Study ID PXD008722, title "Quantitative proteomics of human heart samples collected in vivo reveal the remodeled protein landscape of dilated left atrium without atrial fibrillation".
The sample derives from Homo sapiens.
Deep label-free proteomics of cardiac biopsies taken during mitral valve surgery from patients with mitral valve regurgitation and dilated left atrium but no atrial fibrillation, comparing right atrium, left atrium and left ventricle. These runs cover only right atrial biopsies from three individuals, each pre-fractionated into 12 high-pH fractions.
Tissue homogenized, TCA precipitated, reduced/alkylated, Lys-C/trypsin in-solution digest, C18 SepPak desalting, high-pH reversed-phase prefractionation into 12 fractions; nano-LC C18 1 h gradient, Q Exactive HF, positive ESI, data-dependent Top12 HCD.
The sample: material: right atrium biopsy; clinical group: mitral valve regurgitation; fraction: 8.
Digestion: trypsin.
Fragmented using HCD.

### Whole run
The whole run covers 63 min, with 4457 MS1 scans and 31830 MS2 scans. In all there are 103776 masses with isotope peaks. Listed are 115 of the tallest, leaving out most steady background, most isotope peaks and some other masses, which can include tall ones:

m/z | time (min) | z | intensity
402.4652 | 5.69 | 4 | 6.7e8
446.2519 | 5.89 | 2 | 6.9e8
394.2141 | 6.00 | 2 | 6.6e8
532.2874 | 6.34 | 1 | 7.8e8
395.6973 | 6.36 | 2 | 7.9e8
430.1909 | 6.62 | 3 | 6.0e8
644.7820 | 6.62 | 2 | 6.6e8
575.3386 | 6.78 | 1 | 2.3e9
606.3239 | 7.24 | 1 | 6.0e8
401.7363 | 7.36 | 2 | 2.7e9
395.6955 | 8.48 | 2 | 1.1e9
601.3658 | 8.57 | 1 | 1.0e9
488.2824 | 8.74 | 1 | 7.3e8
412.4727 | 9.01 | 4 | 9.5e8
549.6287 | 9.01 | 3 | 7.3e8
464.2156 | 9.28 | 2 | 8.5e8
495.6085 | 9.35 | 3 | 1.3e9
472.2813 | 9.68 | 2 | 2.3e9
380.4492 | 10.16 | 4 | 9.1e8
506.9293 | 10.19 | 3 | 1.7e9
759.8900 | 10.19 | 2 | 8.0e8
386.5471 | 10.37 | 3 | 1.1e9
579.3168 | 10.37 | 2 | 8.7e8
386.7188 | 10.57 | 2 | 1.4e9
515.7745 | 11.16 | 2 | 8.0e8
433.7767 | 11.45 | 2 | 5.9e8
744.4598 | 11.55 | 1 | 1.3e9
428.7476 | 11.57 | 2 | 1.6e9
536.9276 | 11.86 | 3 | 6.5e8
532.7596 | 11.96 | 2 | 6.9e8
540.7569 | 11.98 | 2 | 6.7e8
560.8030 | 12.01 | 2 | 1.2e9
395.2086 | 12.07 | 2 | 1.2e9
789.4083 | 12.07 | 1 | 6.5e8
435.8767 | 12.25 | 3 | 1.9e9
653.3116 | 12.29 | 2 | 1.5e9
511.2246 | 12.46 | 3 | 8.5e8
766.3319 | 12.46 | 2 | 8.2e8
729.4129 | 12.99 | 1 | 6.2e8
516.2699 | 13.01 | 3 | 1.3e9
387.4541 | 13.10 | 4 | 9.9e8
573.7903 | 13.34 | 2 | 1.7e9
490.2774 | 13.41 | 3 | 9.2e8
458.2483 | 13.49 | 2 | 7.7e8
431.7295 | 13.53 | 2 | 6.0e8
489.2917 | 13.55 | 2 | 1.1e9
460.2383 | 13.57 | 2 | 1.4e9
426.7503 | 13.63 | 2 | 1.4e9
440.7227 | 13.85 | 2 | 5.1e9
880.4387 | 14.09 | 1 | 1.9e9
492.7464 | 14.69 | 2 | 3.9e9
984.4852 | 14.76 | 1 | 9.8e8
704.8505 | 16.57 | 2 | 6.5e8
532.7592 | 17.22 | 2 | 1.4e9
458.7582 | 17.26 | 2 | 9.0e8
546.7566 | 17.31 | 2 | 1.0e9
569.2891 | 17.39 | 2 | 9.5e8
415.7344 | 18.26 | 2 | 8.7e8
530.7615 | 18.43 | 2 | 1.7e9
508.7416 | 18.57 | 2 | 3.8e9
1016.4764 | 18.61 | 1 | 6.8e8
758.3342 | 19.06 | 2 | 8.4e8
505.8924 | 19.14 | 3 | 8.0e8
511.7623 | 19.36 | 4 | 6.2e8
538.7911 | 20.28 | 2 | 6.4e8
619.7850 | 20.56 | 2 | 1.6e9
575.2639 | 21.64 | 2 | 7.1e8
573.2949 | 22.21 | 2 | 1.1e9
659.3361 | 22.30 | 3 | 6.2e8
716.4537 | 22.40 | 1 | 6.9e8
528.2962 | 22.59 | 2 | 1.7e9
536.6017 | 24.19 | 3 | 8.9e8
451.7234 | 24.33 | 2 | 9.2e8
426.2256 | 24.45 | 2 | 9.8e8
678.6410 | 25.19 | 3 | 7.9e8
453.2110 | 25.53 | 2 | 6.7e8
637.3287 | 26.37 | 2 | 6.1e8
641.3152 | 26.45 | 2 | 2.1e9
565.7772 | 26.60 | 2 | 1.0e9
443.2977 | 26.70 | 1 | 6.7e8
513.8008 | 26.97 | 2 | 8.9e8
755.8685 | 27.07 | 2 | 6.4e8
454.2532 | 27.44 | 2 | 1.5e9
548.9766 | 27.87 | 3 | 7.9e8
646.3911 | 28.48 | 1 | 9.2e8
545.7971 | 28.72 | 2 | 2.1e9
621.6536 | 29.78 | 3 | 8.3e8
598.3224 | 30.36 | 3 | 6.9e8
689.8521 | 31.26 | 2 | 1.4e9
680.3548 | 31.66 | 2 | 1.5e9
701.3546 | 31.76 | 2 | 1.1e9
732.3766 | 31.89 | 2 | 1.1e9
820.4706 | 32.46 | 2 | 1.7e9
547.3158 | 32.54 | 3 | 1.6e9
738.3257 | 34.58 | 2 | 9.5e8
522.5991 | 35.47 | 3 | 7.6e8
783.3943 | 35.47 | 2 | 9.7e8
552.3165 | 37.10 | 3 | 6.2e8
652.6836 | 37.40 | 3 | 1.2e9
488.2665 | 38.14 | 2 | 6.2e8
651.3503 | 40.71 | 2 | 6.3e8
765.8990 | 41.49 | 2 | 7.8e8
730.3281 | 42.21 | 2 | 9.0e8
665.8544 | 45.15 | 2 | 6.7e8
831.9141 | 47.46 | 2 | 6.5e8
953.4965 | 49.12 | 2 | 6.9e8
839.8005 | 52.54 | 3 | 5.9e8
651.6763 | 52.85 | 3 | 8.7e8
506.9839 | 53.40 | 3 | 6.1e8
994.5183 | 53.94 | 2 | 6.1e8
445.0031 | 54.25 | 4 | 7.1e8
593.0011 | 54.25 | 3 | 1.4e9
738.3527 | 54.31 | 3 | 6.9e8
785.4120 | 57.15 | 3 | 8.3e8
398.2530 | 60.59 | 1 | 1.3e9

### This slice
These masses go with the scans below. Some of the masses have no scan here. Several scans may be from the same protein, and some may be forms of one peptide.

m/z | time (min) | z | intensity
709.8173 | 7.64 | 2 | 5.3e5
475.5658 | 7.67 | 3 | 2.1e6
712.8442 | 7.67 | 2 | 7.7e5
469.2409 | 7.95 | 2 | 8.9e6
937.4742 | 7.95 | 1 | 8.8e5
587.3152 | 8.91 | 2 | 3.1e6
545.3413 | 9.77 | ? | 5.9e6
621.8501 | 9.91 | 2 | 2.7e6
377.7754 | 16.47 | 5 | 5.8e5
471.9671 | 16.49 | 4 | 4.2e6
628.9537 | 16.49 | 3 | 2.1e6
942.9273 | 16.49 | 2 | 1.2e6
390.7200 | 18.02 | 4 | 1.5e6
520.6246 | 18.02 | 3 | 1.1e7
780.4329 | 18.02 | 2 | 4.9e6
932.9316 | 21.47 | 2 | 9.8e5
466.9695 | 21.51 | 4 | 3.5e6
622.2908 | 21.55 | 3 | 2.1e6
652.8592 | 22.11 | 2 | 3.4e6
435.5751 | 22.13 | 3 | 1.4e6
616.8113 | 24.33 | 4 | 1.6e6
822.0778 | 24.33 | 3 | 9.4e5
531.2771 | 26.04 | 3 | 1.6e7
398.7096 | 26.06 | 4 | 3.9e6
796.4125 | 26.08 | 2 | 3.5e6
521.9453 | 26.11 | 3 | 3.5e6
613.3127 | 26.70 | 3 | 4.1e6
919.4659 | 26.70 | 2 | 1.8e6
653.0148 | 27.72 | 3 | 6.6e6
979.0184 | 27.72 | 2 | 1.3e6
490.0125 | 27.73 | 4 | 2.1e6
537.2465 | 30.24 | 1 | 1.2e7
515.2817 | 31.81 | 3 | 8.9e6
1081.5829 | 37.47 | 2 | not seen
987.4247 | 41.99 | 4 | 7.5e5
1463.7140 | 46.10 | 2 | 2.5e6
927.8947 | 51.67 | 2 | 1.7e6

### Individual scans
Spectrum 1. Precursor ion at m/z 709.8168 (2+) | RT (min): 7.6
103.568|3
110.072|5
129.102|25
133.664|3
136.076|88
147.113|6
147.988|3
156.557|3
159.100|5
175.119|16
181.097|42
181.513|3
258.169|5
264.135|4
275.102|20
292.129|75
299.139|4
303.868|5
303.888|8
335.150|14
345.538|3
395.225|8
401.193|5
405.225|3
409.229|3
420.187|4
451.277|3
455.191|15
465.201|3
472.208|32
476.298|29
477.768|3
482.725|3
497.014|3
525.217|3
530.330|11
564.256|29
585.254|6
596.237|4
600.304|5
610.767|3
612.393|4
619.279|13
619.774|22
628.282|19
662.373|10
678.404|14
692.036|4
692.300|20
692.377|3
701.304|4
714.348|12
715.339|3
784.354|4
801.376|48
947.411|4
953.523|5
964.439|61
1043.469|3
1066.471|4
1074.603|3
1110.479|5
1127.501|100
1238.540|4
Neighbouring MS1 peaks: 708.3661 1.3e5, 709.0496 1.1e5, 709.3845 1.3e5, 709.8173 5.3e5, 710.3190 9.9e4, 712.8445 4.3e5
Putative IDs:
- YQYYSNKHC[Carbamidomethyl]R 0.99
Source protein: Phospholipase A2, membrane associated (PLA2G2A, P14555)
Annotation: 1127.501 [y8], 136.076 [Imm-Y], 292.129 [b2], 964.439 [y7], 801.376 [y6], 472.208 [y3], 564.256 [y8^2], 619.774 [y9-17^2], 275.102 [b2-17], 628.282 [y9^2], 175.119 [y1], 455.191 [b3], 335.150 [y2], 619.279 [y9-18^2], 714.348 [y5], 1110.479 [y8-17], 110.072 [Imm-H], 600.304 [y4], 401.193 [y6^2], 1238.540 [y9-17], 264.135 [a2], 947.411 [b7], 1066.471 [b8-18], 701.304 [p-17^2], 784.354 [y6-17], 482.725 [y7^2]

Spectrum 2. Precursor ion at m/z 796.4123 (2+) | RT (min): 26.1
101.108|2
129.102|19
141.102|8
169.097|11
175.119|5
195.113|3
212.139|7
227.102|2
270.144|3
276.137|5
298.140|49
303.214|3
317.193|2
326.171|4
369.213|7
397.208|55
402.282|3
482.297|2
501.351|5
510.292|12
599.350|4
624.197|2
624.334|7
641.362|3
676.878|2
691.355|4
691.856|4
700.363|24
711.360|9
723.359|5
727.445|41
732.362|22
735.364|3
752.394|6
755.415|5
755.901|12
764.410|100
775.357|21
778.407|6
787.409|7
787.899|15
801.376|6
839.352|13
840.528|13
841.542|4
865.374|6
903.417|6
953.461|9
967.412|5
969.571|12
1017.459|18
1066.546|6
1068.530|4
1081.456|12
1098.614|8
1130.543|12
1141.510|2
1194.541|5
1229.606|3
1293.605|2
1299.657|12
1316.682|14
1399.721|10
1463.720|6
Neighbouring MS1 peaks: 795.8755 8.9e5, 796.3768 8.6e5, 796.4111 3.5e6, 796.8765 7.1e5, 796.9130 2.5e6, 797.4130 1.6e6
Putative IDs:
- KM[Oxidation]W[Dioxidation]EELPEVVRK 0.90
Source protein: D-beta-hydroxybutyrate dehydrogenase, mitochondrial (BDH1, Q02338)
Annotation: 764.410 [p-64^2], 727.445 [y6], 700.363 [y11-64^2], 732.362 [y11^2], 129.102 [y1-18], 787.899 [p-17^2], 1316.682 [y10], 840.528 [y7], 1299.657 [y10-17], 969.571 [y8], 1399.721 [y11-64], 1098.614 [y9], 212.139 [b2-64], 787.409 [p-18^2], 865.374 [b6], 801.376 [b6-64], 1463.720 [y11], 501.351 [y4], 723.359 [b11^2], 276.137 [b2], 326.171 [internal PEV], 303.214 [y2], 402.282 [y3], 624.197 [internal M[Oxidation]W[Dioxidation]EE], 101.108 [a1]

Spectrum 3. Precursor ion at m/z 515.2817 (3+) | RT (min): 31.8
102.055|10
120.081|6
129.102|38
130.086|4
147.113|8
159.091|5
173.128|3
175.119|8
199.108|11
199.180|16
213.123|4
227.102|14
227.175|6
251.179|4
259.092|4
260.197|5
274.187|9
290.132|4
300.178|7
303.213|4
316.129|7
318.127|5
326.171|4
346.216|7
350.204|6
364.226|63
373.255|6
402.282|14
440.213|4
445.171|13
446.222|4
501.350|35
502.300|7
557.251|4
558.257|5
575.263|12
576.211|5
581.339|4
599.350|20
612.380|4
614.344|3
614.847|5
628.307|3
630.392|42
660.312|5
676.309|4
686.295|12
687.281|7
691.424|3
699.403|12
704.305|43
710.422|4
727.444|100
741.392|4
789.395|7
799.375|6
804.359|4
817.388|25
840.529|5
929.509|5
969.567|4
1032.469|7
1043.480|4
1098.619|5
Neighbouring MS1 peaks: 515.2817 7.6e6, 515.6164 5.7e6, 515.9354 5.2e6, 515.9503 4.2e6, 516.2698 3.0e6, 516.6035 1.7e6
Compared with scan 2, this peptide measures about 47.99 Da lighter. Recurring here: scan 2's y2, y3, y4, y6, y7, y8 and y9. Shifted by that mass: scan 2's b6 to 817.388.
Putative IDs:
- KMWEELPEVVRK 0.99
Source protein: D-beta-hydroxybutyrate dehydrogenase, mitochondrial (BDH1, Q02338)
Annotation: 727.444 [y6], 364.226 [y6^2], 704.305 [b5], 630.392 [y5], 129.102 [y1-18], 501.350 [y4], 817.388 [b6], 402.282 [y3], 227.102 [internal PE], 445.171 [internal WEE], 575.263 [b4], 686.295 [b5-18], 199.108 [internal PE-28], 102.055 [Imm-E], 147.113 [y1], 316.129 [internal WE], 789.395 [a6], 687.281 [b5-17], 799.375 [b6-18], 318.127 [internal MW], 576.211 [internal MWEE], 558.257 [internal WEEL], 1098.619 [y9], 840.529 [y7], 159.091 [Imm-W], 557.251 [b4-18], 130.086 [y1-17], 969.567 [y8], 710.422 [y6-17], 326.171 [internal PEV], 612.380 [y5-18], 290.132 [internal MW-28], 446.222 [b3], 581.339 [internal PEVVR], 303.213 [y2], 1043.480 [b8], 676.309 [a5], 259.092 [internal EE], 251.179 [y4^2]

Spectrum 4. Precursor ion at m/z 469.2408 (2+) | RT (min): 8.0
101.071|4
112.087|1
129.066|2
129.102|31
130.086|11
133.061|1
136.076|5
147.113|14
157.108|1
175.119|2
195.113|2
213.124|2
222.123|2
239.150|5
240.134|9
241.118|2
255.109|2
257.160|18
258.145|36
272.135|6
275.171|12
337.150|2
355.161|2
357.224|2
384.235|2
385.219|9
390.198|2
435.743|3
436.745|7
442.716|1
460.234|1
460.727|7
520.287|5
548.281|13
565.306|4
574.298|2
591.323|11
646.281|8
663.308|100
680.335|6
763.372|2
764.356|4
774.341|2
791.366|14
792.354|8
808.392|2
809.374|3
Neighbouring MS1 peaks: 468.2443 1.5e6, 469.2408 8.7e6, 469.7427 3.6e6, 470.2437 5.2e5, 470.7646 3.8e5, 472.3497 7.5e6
Putative IDs:
- RDIYDQK 0.99
Source protein: Calponin-3 (CNN3, Q15417)
Annotation: 663.308 [b5], 258.145 [y2-17], 129.102 [y1-18], 257.160 [y2-18], 791.366 [b6], 147.113 [y1], 548.281 [b4], 275.171 [y2], 130.086 [y1-17], 385.219 [b3], 646.281 [b5-17], 460.727 [p-17^2], 272.135 [b2], 520.287 [a4], 136.076 [Imm-Y], 101.071 [Imm-Q], 763.372 [a6], 390.198 [y3], 255.109 [b2-17], 774.341 [b6-17], 357.224 [a3], 460.234 [p-18^2], 112.087 [Imm-R-17]

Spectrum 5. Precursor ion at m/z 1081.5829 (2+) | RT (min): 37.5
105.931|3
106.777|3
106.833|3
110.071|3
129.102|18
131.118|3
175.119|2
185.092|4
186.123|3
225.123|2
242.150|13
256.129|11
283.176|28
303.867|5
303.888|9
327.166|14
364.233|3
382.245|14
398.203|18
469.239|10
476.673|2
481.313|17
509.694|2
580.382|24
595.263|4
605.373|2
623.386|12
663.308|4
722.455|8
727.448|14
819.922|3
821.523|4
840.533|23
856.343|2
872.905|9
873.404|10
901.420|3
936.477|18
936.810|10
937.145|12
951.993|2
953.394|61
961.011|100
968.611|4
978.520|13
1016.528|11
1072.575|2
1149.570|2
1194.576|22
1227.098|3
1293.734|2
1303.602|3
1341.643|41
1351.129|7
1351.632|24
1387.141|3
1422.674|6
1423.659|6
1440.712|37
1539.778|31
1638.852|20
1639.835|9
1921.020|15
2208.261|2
Putative IDs:
- IQPGKVVVFIKPTC[Carbamidomethyl]PYC[Carbamidomethyl]R 0.99
Source protein: Glutaredoxin-1 (GLRX, P35754)
Annotation: 961.011 [y16^2], 953.394 [y7], 1341.643 [y10], 1440.712 [y11], 1539.778 [y12], 283.176 [internal PGK], 580.382 [internal PGKVVV], 1194.576 [y9], 1638.852 [y13], 481.313 [internal PGKVV], 1921.020 [y16], 382.245 [internal PGKV], 242.150 [b2], 623.386 [b6], 1016.528 [y17-17^2], 722.455 [b7], 821.523 [b8], 595.263 [y4], 186.123 [internal GK], 819.922 [y13^2], 175.119 [y1], 605.373 [b6-18], 225.123 [b2-17], 1072.575 [p-18^2], 856.343 [y6]

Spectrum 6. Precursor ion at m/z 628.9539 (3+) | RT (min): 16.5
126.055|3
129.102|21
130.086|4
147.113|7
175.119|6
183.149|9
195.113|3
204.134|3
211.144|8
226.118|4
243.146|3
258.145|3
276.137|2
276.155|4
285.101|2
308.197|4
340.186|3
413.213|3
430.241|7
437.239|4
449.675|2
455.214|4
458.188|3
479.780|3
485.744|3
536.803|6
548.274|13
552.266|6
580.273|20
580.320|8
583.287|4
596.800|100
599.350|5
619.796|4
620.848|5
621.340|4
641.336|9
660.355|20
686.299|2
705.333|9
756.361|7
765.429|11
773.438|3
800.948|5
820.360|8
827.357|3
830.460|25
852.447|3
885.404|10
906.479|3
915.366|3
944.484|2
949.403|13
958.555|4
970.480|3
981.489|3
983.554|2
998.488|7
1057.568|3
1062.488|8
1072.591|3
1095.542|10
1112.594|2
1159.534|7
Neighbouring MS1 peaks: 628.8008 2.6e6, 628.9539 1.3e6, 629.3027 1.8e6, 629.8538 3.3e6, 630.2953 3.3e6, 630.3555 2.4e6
Putative IDs:
- NDGHYRGDPNW[Trp->Kynurenin]FM[Oxidation]KK 0.30
Source protein: Transgelin (TAGLN, Q01995), if the peptide is right
Annotation: 129.102 [y1-18], 147.113 [y1], 130.086 [y1-17], 458.188 [b8^2], 915.366 [b8], 485.744 [y7^2], 970.480 [y7], 906.479 [y7-64], 449.675 [b8-17^2]

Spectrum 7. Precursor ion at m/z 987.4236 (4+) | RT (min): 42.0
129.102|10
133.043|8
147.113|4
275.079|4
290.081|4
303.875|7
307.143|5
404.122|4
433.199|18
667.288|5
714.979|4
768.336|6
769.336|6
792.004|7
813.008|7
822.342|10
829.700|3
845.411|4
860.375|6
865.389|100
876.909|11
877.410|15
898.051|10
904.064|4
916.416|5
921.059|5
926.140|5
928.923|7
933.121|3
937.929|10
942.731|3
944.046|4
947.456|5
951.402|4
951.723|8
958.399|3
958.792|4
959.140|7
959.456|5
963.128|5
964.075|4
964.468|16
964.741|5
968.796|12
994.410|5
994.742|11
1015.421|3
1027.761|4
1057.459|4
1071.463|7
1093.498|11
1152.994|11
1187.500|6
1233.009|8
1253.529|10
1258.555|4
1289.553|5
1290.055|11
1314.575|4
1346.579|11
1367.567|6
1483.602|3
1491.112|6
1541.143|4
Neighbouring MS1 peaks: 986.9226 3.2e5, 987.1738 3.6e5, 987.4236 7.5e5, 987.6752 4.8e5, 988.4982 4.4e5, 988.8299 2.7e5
Putative IDs:
- KSDQPM[Oxidation]C[Carbamidomethyl]EEHEEERINIYC[Carbamidomethyl]LNC[Carbamidomethyl]EVPTC[Carbamidomethyl]SLC[Carbamidomethyl]K at M+2 0.85
Source protein: Tripartite motif-containing protein 55 (TRIM55, Q9BYV6)
Annotation: 865.389 [y7], 433.199 [y7^2], 1346.579 [b21^2], 1290.055 [b20^2 M+1], 994.742 [b23^3 M+1], 1152.994 [b18^2], 1093.498 [y9], 129.102 [y1-18], 822.342 [b19^3], 898.051 [b21^3], 1253.529 [y10], 1233.009 [b19^2], 133.043 [Imm-C(cam)], 1071.463 [b17^2], 1367.567 [y11], 769.336 [y6 M+1], 1491.112 [b23^2], 768.336 [y6], 1289.553 [b20^2], 994.410 [b23^3], 307.143 [y2], 667.288 [y5], 147.113 [y1], 951.402 [b22^3], 290.081 [internal C[Carbamidomethyl]E], 275.079 [internal NC[Carbamidomethyl]], 404.122 [internal NC[Carbamidomethyl]E]

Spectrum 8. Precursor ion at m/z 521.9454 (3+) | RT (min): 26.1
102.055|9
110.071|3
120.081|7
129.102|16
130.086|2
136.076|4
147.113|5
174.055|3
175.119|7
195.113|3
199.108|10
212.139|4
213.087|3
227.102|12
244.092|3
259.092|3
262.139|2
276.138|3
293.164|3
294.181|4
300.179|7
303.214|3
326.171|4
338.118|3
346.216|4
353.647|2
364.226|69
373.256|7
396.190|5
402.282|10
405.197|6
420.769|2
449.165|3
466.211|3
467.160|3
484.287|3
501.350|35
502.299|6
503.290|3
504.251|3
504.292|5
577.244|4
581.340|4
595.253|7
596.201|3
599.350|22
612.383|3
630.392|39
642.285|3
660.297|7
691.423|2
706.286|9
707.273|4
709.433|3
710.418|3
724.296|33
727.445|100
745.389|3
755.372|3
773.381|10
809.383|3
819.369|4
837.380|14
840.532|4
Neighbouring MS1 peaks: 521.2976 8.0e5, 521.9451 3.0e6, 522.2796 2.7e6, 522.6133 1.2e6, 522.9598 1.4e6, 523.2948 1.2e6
Relative to scan 3, the neutral mass is about 19.99 Da heavier. Shared peaks include that scan's y1, y2, y3, y4, y5, y6, y6^2 and y7. Shifted by that mass: that scan's b3 to 466.211, b4 to 595.253, b5 to 724.296, b6 to 837.380.
Putative IDs:
- KM[Oxidation]W[Trp->Kynurenin]EELPEVVRK 0.90
Source protein: D-beta-hydroxybutyrate dehydrogenase, mitochondrial (BDH1, Q02338)
Annotation: 727.445 [y6], 364.226 [y6^2], 630.392 [y5], 501.350 [y4], 724.296 [b5], 129.102 [y1-18], 837.380 [b6], 227.102 [internal PE], 402.282 [y3], 773.381 [b6-64], 199.108 [internal PE-28], 102.055 [Imm-E], 706.286 [b5-18], 660.297 [b5-64], 595.253 [b4], 147.113 [y1], 581.340 [internal PEVVR], 326.171 [internal PEV], 577.244 [b4-18], 212.139 [b2-64], 840.532 [y7], 707.273 [b5-17], 819.369 [b6-18], 259.092 [internal EE], 276.138 [b2], 710.418 [y6-17], 449.165 [internal W[Trp->Kynurenin]EE], 596.201 [internal M[Oxidation]W[Trp->Kynurenin]EE], 612.383 [y5-18], 338.118 [internal M[Oxidation]W[Trp->Kynurenin]], 809.383 [a6], 466.211 [b3], 303.214 [y2], 467.160 [internal M[Oxidation]W[Trp->Kynurenin]E], 484.287 [internal EVVR], 709.433 [y6-18], 420.769 [y7^2], 130.086 [y1-17], 353.647 [b5-18^2]

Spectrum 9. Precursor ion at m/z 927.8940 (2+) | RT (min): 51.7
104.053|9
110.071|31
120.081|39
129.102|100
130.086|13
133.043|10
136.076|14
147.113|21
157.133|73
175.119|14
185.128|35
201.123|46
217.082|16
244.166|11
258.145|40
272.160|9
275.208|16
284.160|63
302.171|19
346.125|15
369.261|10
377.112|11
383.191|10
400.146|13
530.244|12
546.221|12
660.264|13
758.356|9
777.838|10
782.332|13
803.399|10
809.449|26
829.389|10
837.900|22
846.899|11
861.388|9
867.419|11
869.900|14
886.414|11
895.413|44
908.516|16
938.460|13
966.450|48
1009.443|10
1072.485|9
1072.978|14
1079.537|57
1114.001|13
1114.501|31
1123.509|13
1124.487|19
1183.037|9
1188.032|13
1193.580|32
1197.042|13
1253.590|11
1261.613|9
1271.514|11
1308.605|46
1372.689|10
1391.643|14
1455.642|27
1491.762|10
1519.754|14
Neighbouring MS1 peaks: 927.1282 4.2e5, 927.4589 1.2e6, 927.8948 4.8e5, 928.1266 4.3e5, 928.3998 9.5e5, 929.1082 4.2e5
Putative IDs: no confident match

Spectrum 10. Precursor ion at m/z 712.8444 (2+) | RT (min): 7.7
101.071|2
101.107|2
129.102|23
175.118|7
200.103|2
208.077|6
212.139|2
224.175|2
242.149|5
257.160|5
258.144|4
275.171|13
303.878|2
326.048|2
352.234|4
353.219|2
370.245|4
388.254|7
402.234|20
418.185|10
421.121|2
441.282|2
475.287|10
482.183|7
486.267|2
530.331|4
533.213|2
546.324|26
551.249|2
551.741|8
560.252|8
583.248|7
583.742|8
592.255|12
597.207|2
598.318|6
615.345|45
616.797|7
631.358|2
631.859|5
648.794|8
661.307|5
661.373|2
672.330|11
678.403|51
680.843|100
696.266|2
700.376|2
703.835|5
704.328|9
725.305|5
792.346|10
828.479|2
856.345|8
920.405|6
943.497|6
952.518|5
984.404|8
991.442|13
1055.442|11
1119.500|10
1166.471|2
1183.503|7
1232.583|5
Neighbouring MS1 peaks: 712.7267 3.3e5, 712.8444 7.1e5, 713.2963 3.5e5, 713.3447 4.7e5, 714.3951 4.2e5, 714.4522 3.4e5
Putative IDs:
- KLQAQMKDC[Carbamidomethyl]M[Oxidation]R 0.99
Source protein: Myosin-9 (MYH9, P35579)
Annotation: 680.843 [p-64^2], 991.442 [y8-64], 592.255 [y9^2], 1055.442 [y8], 1119.500 [y9-64], 418.185 [y3-64], 792.346 [y6-64], 704.328 [p-17^2], 856.345 [y6], 560.252 [y9-64^2], 648.794 [y10^2], 984.404 [y7], 583.742 [y9-17^2], 1183.503 [y9], 482.183 [y3], 175.118 [y1], 583.248 [y9-18^2], 616.797 [y10-64^2], 943.497 [b8], 920.405 [y7-64], 1232.583 [y10-64], 725.305 [y5], 661.307 [y5-64], 703.835 [p-18^2], 370.245 [b3], 352.234 [b3-18], 597.207 [y4], 533.213 [y4-64], 101.071 [Imm-Q], 101.107 [a1], 224.175 [b2-18], 441.282 [b4], 1166.471 [y9-17], 700.376 [b6], 828.479 [b7], 353.219 [b3-17]

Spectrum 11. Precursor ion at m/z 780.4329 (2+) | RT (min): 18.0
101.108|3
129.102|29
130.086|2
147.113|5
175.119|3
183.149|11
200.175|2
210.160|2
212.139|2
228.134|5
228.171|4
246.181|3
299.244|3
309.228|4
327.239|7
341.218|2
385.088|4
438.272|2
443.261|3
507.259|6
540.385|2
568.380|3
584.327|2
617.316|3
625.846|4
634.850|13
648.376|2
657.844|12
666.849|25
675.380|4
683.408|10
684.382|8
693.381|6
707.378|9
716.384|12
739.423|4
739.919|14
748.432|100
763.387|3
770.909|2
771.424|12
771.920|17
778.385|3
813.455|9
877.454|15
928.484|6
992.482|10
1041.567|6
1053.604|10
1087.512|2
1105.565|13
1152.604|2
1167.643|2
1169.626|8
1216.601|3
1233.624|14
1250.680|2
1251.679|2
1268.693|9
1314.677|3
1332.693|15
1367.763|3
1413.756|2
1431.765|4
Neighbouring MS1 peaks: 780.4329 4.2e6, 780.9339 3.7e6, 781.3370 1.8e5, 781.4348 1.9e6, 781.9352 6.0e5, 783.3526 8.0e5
Putative IDs:
- KVVQLDVRDNM[Oxidation]VK 0.99
Source protein: Apoptosis-inducing factor 1, mitochondrial (AIFM1, O95831)
Annotation: 748.432 [p-64^2], 129.102 [y1-18], 666.849 [y11^2], 771.920 [p-17^2], 1332.693 [y11], 877.454 [y7], 1233.624 [y10], 634.850 [y11-64^2], 1105.565 [y9], 716.384 [y12^2], 771.424 [p-18^2], 657.844 [b11^2], 992.482 [y8], 683.408 [b6], 1053.604 [b9], 1268.693 [y11-64], 813.455 [y7-64], 707.378 [b12^2], 1169.626 [y10-64], 684.382 [y12-64^2], 327.239 [b3], 928.484 [y8-64], 507.259 [y4], 1041.567 [y9-64], 147.113 [y1], 228.134 [internal VQ], 1431.765 [y12], 228.171 [b2], 309.228 [b3-18], 617.316 [y10^2], 568.380 [b5], 443.261 [y4-64], 246.181 [y2], 101.108 [a1], 1216.601 [y10-17], 299.244 [a3], 1367.763 [y12-64], 778.385 [y6], 1314.677 [b11], 584.327 [b10^2], 130.086 [y1-17], 210.160 [b2-18], 1167.643 [b10], 1251.679 [b11-64 M+1], 1250.680 [b11-64], 438.272 [b4-17], 200.175 [a2], 540.385 [a5], 1413.756 [b12], 341.218 [internal VQL]

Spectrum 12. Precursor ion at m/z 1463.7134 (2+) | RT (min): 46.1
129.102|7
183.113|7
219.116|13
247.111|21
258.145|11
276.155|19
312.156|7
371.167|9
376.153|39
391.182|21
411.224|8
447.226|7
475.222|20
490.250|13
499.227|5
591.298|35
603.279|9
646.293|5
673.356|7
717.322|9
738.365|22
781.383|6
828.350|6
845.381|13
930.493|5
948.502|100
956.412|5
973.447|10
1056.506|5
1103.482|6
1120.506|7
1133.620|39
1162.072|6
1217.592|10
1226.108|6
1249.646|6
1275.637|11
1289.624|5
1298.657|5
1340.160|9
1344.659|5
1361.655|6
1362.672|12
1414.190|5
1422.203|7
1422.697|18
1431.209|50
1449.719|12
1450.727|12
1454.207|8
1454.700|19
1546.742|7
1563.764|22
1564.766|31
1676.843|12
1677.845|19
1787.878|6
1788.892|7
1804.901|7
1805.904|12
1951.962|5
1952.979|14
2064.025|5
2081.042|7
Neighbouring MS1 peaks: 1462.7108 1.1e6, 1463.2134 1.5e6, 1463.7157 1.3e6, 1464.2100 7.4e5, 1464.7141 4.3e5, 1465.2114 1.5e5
Putative IDs:
- M[Oxidation]VEVQNQQFQINSNDGKPLFTVDEK at M+2 0.99
Source protein: Gamma-sarcoglycan (SGCG, Q13326)
Annotation: 948.502 [y8], 376.153 [b3], 1133.620 [y10], 591.298 [y5], 1564.766 [y14 M+1], 1563.764 [y14], 738.365 [y6], 391.182 [y3], 247.111 [b2], 475.222 [b4], 276.155 [y2], 1677.845 [y15 M+1], 1952.979 [y17 M+1], 490.250 [y4], 219.116 [a2], 845.381 [b7], 1450.727 [y13 M+1], 1805.904 [y16 M+1], 1676.843 [y15], 1449.719 [y13], 258.145 [y2-18], 973.447 [b8], 603.279 [b5], 717.322 [b6], 371.167 [internal QNQ], 411.224 [b4-64], 1120.506 [b9], 1788.892 [y16-17 M+1], 312.156 [b3-64], 1804.901 [y16], 673.356 [internal PLFTVD], 1546.742 [y14-17], 447.226 [a4], 129.102 [y1-18], 183.113 [b2-64], 1787.878 [y16-17], 828.350 [b7-17], 1103.482 [b9-17], 1361.655 [b11], 781.383 [b7-64], 930.493 [y8-18], 1951.962 [y17], 1056.506 [b9-64], 956.412 [b8-17], 499.227 [internal QNQQ]

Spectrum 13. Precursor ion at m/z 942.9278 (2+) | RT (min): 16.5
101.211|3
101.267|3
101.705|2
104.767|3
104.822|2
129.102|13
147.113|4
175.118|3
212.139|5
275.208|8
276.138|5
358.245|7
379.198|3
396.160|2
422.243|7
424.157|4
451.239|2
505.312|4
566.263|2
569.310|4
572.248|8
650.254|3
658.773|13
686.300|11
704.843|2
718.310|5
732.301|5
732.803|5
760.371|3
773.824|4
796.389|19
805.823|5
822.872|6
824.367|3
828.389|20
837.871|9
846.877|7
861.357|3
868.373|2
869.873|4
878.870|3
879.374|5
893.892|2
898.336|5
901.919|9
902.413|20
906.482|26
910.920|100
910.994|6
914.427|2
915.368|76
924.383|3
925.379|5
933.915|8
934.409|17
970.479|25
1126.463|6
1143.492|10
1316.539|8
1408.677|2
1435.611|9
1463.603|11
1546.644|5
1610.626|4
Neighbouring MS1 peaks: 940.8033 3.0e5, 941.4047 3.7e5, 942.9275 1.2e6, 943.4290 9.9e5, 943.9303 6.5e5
Putative IDs:
- NDGHYRGDPNW[Trp->Kynurenin]FM[Oxidation]KK 0.90
Source protein: Transgelin (TAGLN, Q01995)
Annotation: 910.920 [p-64^2], 915.368 [b8], 906.482 [y7-64], 970.479 [y7], 828.389 [y13^2], 796.389 [y13-64^2], 934.409 [p-17^2], 658.773 [b11^2], 129.102 [y1-18], 1463.603 [b12], 1435.611 [a12], 933.915 [p-18^2], 1316.539 [b11], 275.208 [y2], 422.243 [y3], 358.245 [y3-64], 1126.463 [b10], 805.823 [b13^2], 1546.644 [b13-64], 732.803 [b12^2 M+1], 732.301 [b12^2], 276.138 [internal M[Oxidation]K], 898.336 [b8-17], 147.113 [y1], 869.873 [b14^2], 569.310 [y4], 1610.626 [b13], 505.312 [y4-64], 424.157 [b4], 650.254 [b11-17^2], 861.357 [b14-17^2], 396.160 [a4]

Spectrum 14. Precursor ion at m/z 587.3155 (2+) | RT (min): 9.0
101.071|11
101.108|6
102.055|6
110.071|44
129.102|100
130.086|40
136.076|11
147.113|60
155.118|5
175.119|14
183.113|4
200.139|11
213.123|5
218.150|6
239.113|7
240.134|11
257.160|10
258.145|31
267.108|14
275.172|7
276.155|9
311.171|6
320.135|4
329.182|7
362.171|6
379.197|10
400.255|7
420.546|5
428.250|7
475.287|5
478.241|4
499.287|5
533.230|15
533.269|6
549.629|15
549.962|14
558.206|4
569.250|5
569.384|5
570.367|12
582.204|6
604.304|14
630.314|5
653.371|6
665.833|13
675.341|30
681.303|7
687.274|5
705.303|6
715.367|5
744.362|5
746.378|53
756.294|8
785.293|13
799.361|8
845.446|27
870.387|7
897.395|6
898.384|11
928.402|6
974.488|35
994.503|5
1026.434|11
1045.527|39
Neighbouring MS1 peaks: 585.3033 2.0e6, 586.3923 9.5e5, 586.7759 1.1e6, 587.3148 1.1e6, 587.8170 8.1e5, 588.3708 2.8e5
Putative IDs:
- KAEVAAAAASER 0.99
Source protein: Tripartite motif-containing protein 55 (TRIM55, Q9BYV6)
Annotation: 746.378 [y8], 1045.527 [y11], 974.488 [y10], 675.341 [y7], 845.446 [y9], 604.304 [y6], 175.119 [y1], 200.139 [b2], 329.182 [b3], 428.250 [b4], 400.255 [a4], 533.269 [y5], 102.055 [Imm-E], 311.171 [b3-18], 101.108 [a1], 499.287 [b5], 183.113 [b2-17]

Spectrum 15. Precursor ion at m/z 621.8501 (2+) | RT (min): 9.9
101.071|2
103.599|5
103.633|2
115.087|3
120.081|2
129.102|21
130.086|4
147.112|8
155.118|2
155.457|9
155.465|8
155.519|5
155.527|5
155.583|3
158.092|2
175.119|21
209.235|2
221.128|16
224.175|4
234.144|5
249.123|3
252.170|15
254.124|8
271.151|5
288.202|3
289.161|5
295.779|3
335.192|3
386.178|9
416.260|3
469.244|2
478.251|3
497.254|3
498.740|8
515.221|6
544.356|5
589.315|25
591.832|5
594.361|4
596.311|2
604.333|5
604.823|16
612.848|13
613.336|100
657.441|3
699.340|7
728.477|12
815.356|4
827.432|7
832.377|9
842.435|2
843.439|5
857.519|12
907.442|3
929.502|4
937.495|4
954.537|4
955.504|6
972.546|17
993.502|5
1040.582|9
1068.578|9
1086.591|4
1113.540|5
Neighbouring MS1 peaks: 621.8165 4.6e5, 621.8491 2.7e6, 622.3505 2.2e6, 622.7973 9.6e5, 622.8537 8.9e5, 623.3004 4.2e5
Putative IDs:
- NRDEAIKQLR 0.99
Source protein: Myosin-9 (MYH9, P35579)
Annotation: 613.336 [p-17^2], 175.119 [y1], 972.546 [y8], 612.848 [p-18^2], 857.519 [y7], 728.477 [y6], 1040.582 [a9], 386.178 [b3], 1068.578 [b9], 254.124 [b2-17], 827.432 [b7], 699.340 [b6], 515.221 [b4], 544.356 [y4], 271.151 [b2], 954.537 [y8-18], 288.202 [y2], 657.441 [y5], 478.251 [b8^2], 416.260 [y3], 101.071 [Imm-Q], 158.092 [y1-17], 469.244 [b8-18^2]

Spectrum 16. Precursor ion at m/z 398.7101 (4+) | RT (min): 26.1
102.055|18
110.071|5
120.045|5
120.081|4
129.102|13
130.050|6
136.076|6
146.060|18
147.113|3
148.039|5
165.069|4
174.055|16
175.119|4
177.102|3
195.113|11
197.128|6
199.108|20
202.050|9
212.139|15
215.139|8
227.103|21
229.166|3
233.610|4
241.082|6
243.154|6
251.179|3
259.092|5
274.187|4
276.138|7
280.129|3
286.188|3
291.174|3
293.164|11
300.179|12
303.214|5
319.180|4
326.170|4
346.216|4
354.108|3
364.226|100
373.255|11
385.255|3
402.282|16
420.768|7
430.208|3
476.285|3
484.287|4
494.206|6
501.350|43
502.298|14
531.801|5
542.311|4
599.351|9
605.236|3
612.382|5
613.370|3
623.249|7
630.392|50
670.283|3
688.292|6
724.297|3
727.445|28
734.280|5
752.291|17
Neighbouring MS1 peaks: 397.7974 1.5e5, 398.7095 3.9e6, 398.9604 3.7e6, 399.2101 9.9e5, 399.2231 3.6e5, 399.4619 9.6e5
Same neutral mass as scan 2, in a different charge state and at about the same time. Recurring here: that scan's b2, y2, y3, y4 and y6.
Putative IDs:
- KM[Oxidation]W[Dioxidation]EELPEVVRK 0.90
Source protein: D-beta-hydroxybutyrate dehydrogenase, mitochondrial (BDH1, Q02338)
Annotation: 364.226 [y6^2], 630.392 [y5], 501.350 [y4], 727.445 [y6], 227.103 [internal PE], 199.108 [internal PE-28], 102.055 [Imm-E], 752.291 [b5], 402.282 [y3], 212.139 [b2-64], 129.102 [y1-18], 623.249 [b4], 420.768 [y7^2], 276.138 [b2], 494.206 [b3], 241.082 [internal EE-18], 243.154 [y6^3], 688.292 [b5-64], 734.280 [b5-18], 612.382 [y5-18], 303.214 [y2], 259.092 [internal EE], 326.170 [internal PEV], 484.287 [internal EVVR], 147.113 [y1], 251.179 [y4^2], 430.208 [b3-64], 476.285 [y8-18^2], 613.370 [y5-17], 385.255 [y3-17], 605.236 [b4-18], 286.188 [y2-17], 724.297 [a5]

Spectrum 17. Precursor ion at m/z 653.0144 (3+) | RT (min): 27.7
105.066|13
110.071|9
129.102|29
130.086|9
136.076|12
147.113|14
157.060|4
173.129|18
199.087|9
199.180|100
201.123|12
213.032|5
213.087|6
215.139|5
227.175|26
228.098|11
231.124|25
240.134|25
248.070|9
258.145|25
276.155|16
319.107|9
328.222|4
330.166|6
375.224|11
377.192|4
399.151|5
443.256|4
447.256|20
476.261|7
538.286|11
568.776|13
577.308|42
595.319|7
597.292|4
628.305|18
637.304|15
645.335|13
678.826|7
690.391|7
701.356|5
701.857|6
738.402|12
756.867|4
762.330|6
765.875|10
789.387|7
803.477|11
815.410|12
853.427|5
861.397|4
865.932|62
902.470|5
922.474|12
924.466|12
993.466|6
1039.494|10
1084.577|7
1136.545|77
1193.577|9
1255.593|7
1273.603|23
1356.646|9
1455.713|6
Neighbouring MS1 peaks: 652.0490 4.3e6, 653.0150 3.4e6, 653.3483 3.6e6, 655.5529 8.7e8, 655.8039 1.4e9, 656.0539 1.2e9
Putative IDs:
- IITVEKHPDADSLYVEK 0.99
Source protein: Tyrosine--tRNA ligase, cytoplasmic (YARS1, P54577)
Annotation: 199.180 [a2], 1136.545 [y10], 865.932 [y15^2], 129.102 [y1-18], 227.175 [b2], 258.145 [y2-18], 1273.603 [y11], 628.305 [y11-18^2], 173.129 [internal TV-28], 276.155 [y2], 637.304 [y11^2], 147.113 [y1], 568.776 [y10^2], 922.474 [y16^2], 924.466 [y8], 738.402 [y6], 201.123 [internal TV], 815.410 [y14^2], 136.076 [Imm-Y], 803.477 [b7-18], 375.224 [y3], 538.286 [y4], 765.875 [y13^2], 1039.494 [y9], 110.071 [Imm-H], 130.086 [y1-17], 1255.593 [y11-18], 330.166 [internal TVE], 701.857 [b13-17^2], 213.087 [internal PD], 399.151 [internal PDAD], 215.139 [internal IT], 701.356 [y12^2], 853.427 [y7], 328.222 [b3], 756.867 [y13-18^2]

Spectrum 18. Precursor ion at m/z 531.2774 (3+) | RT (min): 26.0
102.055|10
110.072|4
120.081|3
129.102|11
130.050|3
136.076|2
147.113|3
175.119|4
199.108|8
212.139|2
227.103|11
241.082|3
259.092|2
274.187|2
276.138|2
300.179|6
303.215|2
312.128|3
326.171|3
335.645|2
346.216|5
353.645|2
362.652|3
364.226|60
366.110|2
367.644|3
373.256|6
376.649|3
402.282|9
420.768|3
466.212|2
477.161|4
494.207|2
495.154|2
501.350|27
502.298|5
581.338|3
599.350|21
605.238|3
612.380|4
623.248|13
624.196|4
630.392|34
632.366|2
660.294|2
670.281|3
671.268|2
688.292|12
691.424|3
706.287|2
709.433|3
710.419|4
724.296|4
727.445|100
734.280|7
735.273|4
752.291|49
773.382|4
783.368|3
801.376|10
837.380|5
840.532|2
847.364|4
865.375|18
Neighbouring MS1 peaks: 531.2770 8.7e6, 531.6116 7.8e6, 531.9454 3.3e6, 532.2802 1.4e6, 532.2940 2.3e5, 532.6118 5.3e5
Same neutral mass as scan 2, at another charge and at about the same time. Shared peaks include scan 2's b2, b6, y2, y3, y4, y6 and y7.
Putative IDs:
- KM[Oxidation]W[Dioxidation]EELPEVVRK 0.90
Source protein: D-beta-hydroxybutyrate dehydrogenase, mitochondrial (BDH1, Q02338)
Annotation: 727.445 [y6], 364.226 [y6^2], 752.291 [b5], 630.392 [y5], 501.350 [y4], 865.375 [b6], 623.248 [b4], 688.292 [b5-64], 129.102 [y1-18], 227.103 [internal PE], 801.376 [b6-64], 102.055 [Imm-E], 402.282 [y3], 199.108 [internal PE-28], 734.280 [b5-18], 837.380 [a6], 847.364 [b6-18], 624.196 [internal M[Oxidation]W[Dioxidation]EE], 477.161 [internal W[Dioxidation]EE], 724.296 [a5], 710.419 [y6-17], 612.380 [y5-18], 147.113 [y1], 241.082 [internal EE-18], 581.338 [internal PEVVR], 367.644 [b5-18^2], 709.433 [y6-18], 605.238 [b4-18], 376.649 [b5^2], 312.128 [b4^2], 326.171 [internal PEV], 420.768 [y7^2], 840.532 [y7], 494.207 [b3], 495.154 [internal M[Oxidation]W[Dioxidation]E], 276.138 [b2], 212.139 [b2-64], 366.110 [internal M[Oxidation]W[Dioxidation]], 303.215 [y2], 466.212 [a3], 259.092 [internal EE]

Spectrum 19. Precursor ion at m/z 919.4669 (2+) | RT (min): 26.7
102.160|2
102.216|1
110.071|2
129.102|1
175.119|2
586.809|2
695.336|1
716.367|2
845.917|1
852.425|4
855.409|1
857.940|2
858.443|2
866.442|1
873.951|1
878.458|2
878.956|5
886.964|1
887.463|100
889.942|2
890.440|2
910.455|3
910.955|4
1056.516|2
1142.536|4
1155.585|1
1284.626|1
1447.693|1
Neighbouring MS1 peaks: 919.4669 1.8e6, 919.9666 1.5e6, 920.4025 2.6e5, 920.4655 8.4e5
Putative IDs:
- LM[Oxidation]IYEVSNRPSGVSNR 0.90
Source protein: Immunoglobulin lambda variable 2-14 (IGLV2-14, P01704)
Annotation: 887.463 [p-64^2], 852.425 [b7], 910.955 [p-17^2], 910.455 [p-18^2], 716.367 [y7], 1056.516 [y10-17], 175.119 [y1], 586.809 [y11^2], 1155.585 [y11-17], 1447.693 [y13-17], 1284.626 [y12-17]

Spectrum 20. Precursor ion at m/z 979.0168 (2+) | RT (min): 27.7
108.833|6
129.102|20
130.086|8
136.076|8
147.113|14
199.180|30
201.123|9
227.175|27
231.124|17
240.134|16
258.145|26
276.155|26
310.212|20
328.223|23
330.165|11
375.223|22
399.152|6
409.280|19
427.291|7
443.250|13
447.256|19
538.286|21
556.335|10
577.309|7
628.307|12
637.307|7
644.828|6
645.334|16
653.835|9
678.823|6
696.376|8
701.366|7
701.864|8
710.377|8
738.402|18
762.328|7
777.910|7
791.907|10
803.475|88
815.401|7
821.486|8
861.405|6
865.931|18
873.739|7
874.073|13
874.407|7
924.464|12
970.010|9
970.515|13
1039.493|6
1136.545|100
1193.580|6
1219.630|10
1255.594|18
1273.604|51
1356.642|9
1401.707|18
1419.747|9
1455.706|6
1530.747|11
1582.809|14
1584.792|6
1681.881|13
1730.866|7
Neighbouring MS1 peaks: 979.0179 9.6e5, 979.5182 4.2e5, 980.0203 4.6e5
Same neutral mass as scan 17, in a different charge state and at about the same time. Shared peaks include that scan's y6, y8, y9, y10, y11, y11^2, y14^2 and y15^2.
Putative IDs:
- IITVEKHPDADSLYVEK 0.99
Source protein: Tyrosine--tRNA ligase, cytoplasmic (YARS1, P54577)
Annotation: 1136.545 [y10], 803.475 [b7-18], 1273.604 [y11], 199.180 [a2], 227.175 [b2], 276.155 [y2], 258.145 [y2-18], 328.223 [b3], 375.223 [y3], 538.286 [y4], 310.212 [b3-18], 129.102 [y1-18], 409.280 [b4-18], 865.931 [y15^2], 738.402 [y6], 1401.707 [y12], 1255.594 [y11-18], 1582.809 [b14], 147.113 [y1], 1681.881 [b15], 970.515 [p-18^2 M+1], 443.250 [internal ITVE], 628.307 [y11-18^2], 924.464 [y8], 1530.747 [y13], 330.165 [internal TVE], 556.335 [b5], 1219.630 [b11], 791.907 [b14^2], 1419.747 [b13], 970.010 [p-18^2], 653.835 [b12^2], 201.123 [internal TV], 136.076 [Imm-Y], 130.086 [y1-17], 701.864 [b13-17^2], 821.486 [b7], 710.377 [b13^2], 427.291 [b4], 1730.866 [y15], 637.307 [y11^2], 815.401 [y14^2], 399.152 [internal PDAD], 1039.493 [y9], 644.828 [b12-18^2]

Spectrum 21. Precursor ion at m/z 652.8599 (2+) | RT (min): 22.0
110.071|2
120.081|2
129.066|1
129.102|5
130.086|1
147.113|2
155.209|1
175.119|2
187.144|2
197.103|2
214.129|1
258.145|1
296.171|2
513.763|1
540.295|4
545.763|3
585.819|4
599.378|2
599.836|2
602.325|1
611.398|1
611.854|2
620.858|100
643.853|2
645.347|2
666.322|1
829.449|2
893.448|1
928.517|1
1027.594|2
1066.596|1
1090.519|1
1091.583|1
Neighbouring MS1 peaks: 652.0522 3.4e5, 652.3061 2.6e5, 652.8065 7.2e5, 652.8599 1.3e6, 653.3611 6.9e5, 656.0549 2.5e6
Putative IDs:
- GRVVNISSM[Oxidation]LGR 0.90
Source protein: D-beta-hydroxybutyrate dehydrogenase, mitochondrial (BDH1, Q02338)
Annotation: 620.858 [p-64^2], 197.103 [b2-17], 643.853 [p-18^2], 175.119 [y1], 829.449 [y8-64], 296.171 [b3-17], 602.325 [y6-64], 928.517 [y9-64], 214.129 [b2], 893.448 [y8], 666.322 [y6], 1066.596 [b11-64], 1091.583 [y10]

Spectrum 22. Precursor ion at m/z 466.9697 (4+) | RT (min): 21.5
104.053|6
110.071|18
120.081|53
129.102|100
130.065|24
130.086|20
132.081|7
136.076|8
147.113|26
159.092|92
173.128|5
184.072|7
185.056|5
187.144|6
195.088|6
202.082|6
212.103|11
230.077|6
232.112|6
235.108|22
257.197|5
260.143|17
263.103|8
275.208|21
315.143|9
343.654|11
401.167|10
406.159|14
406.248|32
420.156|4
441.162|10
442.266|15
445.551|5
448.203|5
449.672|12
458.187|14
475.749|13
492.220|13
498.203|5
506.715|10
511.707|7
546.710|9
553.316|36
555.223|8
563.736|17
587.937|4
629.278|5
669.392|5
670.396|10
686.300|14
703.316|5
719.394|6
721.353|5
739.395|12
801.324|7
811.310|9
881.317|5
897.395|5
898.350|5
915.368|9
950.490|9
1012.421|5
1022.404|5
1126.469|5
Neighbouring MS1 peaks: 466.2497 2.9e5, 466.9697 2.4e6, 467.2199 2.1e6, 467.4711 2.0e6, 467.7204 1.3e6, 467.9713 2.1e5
Against scan 13, this peptide measures about 19.99 Da lighter. Shared peaks include that scan's b8, b10, y1 and y2. Shifted by that mass: that scan's y7 to 950.490.
Putative IDs:
- NDGHYRGDPNWFMKK 0.99
Source protein: Transgelin (TAGLN, Q01995)
Annotation: 129.102 [y1-18], 159.092 [Imm-W], 120.081 [Imm-F], 553.316 [y4], 406.248 [y3], 147.113 [y1], 275.208 [y2], 130.086 [y1-17], 110.071 [Imm-H], 563.736 [b10^2], 260.143 [internal MK], 458.187 [b8^2], 475.749 [y7^2], 492.220 [internal YRGD], 449.672 [b8-17^2], 739.395 [y5], 212.103 [internal PN], 506.715 [b9^2], 915.368 [b8], 950.490 [y7], 555.223 [b10-17^2], 136.076 [Imm-Y], 202.082 [a2], 104.053 [Imm-M], 230.077 [b2], 195.088 [internal GH], 257.197 [y2-18], 721.353 [y11^2], 1126.469 [b10], 1012.421 [b9], 898.350 [b8-17], 498.203 [b9-17^2]

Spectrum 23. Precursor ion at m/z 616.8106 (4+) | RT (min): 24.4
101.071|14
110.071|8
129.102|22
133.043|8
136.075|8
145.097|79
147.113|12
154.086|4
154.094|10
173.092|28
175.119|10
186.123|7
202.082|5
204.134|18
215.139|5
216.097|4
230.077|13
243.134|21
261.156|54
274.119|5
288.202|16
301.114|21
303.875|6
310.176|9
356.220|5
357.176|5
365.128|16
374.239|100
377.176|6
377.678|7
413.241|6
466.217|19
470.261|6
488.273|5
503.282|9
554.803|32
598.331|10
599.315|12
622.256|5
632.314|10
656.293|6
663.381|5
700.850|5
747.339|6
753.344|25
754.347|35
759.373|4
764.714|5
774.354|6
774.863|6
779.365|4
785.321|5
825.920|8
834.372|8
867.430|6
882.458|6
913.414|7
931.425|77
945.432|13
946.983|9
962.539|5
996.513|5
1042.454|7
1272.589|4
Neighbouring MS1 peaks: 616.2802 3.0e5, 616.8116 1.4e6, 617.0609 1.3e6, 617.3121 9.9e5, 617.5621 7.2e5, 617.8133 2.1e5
Putative IDs:
- TANDAVELHIKNVQPSDQGHYK 0.99
Source protein: Prostaglandin F2 receptor negative regulator (PTGFRN, Q9P2B2)
Annotation: 145.097 [a2], 931.425 [y8], 173.092 [b2], 129.102 [y1-18], 301.114 [internal AND], 466.217 [y8^2], 101.071 [Imm-Q], 147.113 [y1], 632.314 [y5], 310.176 [y2], 946.983 [y16^2], 136.075 [Imm-Y], 834.372 [y7], 825.920 [y14^2], 110.071 [Imm-H], 1042.454 [y9-17], 913.414 [y8-18], 413.241 [internal AVEL], 882.458 [y15^2], 747.339 [y6], 622.256 [internal PSDQGH], 700.850 [y12^2], 764.714 [y20^3], 996.513 [y17^2], 1272.589 [y11]

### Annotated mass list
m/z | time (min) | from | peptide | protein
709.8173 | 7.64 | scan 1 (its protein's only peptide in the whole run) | YQYYSNKHC[Carbamidomethyl]R | PLA2G2A (rests on one peptide)
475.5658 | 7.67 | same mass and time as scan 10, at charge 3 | KLQAQMKDC[Carbamidomethyl]M[Oxidation]R | MYH9
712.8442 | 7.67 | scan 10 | KLQAQMKDC[Carbamidomethyl]M[Oxidation]R | MYH9
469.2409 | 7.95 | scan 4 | RDIYDQK | CNN3
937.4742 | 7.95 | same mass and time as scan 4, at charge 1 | RDIYDQK | CNN3
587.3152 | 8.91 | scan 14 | KAEVAAAAASER | TRIM55
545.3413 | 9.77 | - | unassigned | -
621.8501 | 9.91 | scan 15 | NRDEAIKQLR | MYH9
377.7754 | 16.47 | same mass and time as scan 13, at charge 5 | NDGHYRGDPNW[Trp->Kynurenin]FM[Oxidation]KK | TAGLN
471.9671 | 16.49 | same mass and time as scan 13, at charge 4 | NDGHYRGDPNW[Trp->Kynurenin]FM[Oxidation]KK | TAGLN
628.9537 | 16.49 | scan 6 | NDGHYRGDPNW[Trp->Kynurenin]FM[Oxidation]KK (only a guess) | TAGLN, if the peptide is right
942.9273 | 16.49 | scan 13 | NDGHYRGDPNW[Trp->Kynurenin]FM[Oxidation]KK | TAGLN
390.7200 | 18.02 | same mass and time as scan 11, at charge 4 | KVVQLDVRDNM[Oxidation]VK | AIFM1
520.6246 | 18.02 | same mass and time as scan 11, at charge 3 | KVVQLDVRDNM[Oxidation]VK | AIFM1
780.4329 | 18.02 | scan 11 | KVVQLDVRDNM[Oxidation]VK | AIFM1
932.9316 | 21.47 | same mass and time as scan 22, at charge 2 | NDGHYRGDPNWFMKK | TAGLN
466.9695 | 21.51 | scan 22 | NDGHYRGDPNWFMKK | TAGLN
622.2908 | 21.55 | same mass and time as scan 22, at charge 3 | NDGHYRGDPNWFMKK | TAGLN
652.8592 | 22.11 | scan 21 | GRVVNISSM[Oxidation]LGR | BDH1
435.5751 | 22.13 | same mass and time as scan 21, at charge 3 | GRVVNISSM[Oxidation]LGR | BDH1
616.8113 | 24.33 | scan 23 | TANDAVELHIKNVQPSDQGHYK | PTGFRN
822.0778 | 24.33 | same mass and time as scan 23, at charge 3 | TANDAVELHIKNVQPSDQGHYK | PTGFRN
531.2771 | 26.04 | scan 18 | KM[Oxidation]W[Dioxidation]EELPEVVRK | BDH1
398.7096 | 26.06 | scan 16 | KM[Oxidation]W[Dioxidation]EELPEVVRK | BDH1
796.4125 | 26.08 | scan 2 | KM[Oxidation]W[Dioxidation]EELPEVVRK | BDH1
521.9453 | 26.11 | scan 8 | KM[Oxidation]W[Trp->Kynurenin]EELPEVVRK | BDH1
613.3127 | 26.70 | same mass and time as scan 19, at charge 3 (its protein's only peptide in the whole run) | LM[Oxidation]IYEVSNRPSGVSNR | IGLV2-14 (rests on one peptide)
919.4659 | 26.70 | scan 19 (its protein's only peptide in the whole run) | LM[Oxidation]IYEVSNRPSGVSNR | IGLV2-14 (rests on one peptide)
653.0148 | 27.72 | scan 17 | IITVEKHPDADSLYVEK | YARS1
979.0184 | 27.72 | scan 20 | IITVEKHPDADSLYVEK | YARS1
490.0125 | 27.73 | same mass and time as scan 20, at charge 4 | IITVEKHPDADSLYVEK | YARS1
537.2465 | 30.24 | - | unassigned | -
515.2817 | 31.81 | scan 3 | KMWEELPEVVRK | BDH1
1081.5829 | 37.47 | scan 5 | IQPGKVVVFIKPTC[Carbamidomethyl]PYC[Carbamidomethyl]R | GLRX
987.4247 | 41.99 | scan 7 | KSDQPM[Oxidation]C[Carbamidomethyl]EEHEEERINIYC[Carbamidomethyl]LNC[Carbamidomethyl]EVPTC[Carbamidomethyl]SLC[Carbamidomethyl]K at M+2 | TRIM55
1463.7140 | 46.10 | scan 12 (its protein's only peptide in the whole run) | M[Oxidation]VEVQNQQFQINSNDGKPLFTVDEK at M+2 | SGCG (rests on one peptide)
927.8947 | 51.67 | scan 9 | unassigned | -

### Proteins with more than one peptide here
- Scans 2, 3, 8, 16, 18 and 21: 2 peptides of D-beta-hydroxybutyrate dehydrogenase, mitochondrial (BDH1, Q02338). These scans cover residues 188-199 and 259-270 of its 343 residues.
- Scans 7 and 14: 2 peptides of Tripartite motif-containing protein 55 (TRIM55, Q9BYV6). These scans cover residues 118-148 and 481-492 of its 548 residues.
- Scans 10 and 15: 2 peptides of Myosin-9 (MYH9, P35579). These scans cover residues 1632-1652 of its 1960 residues.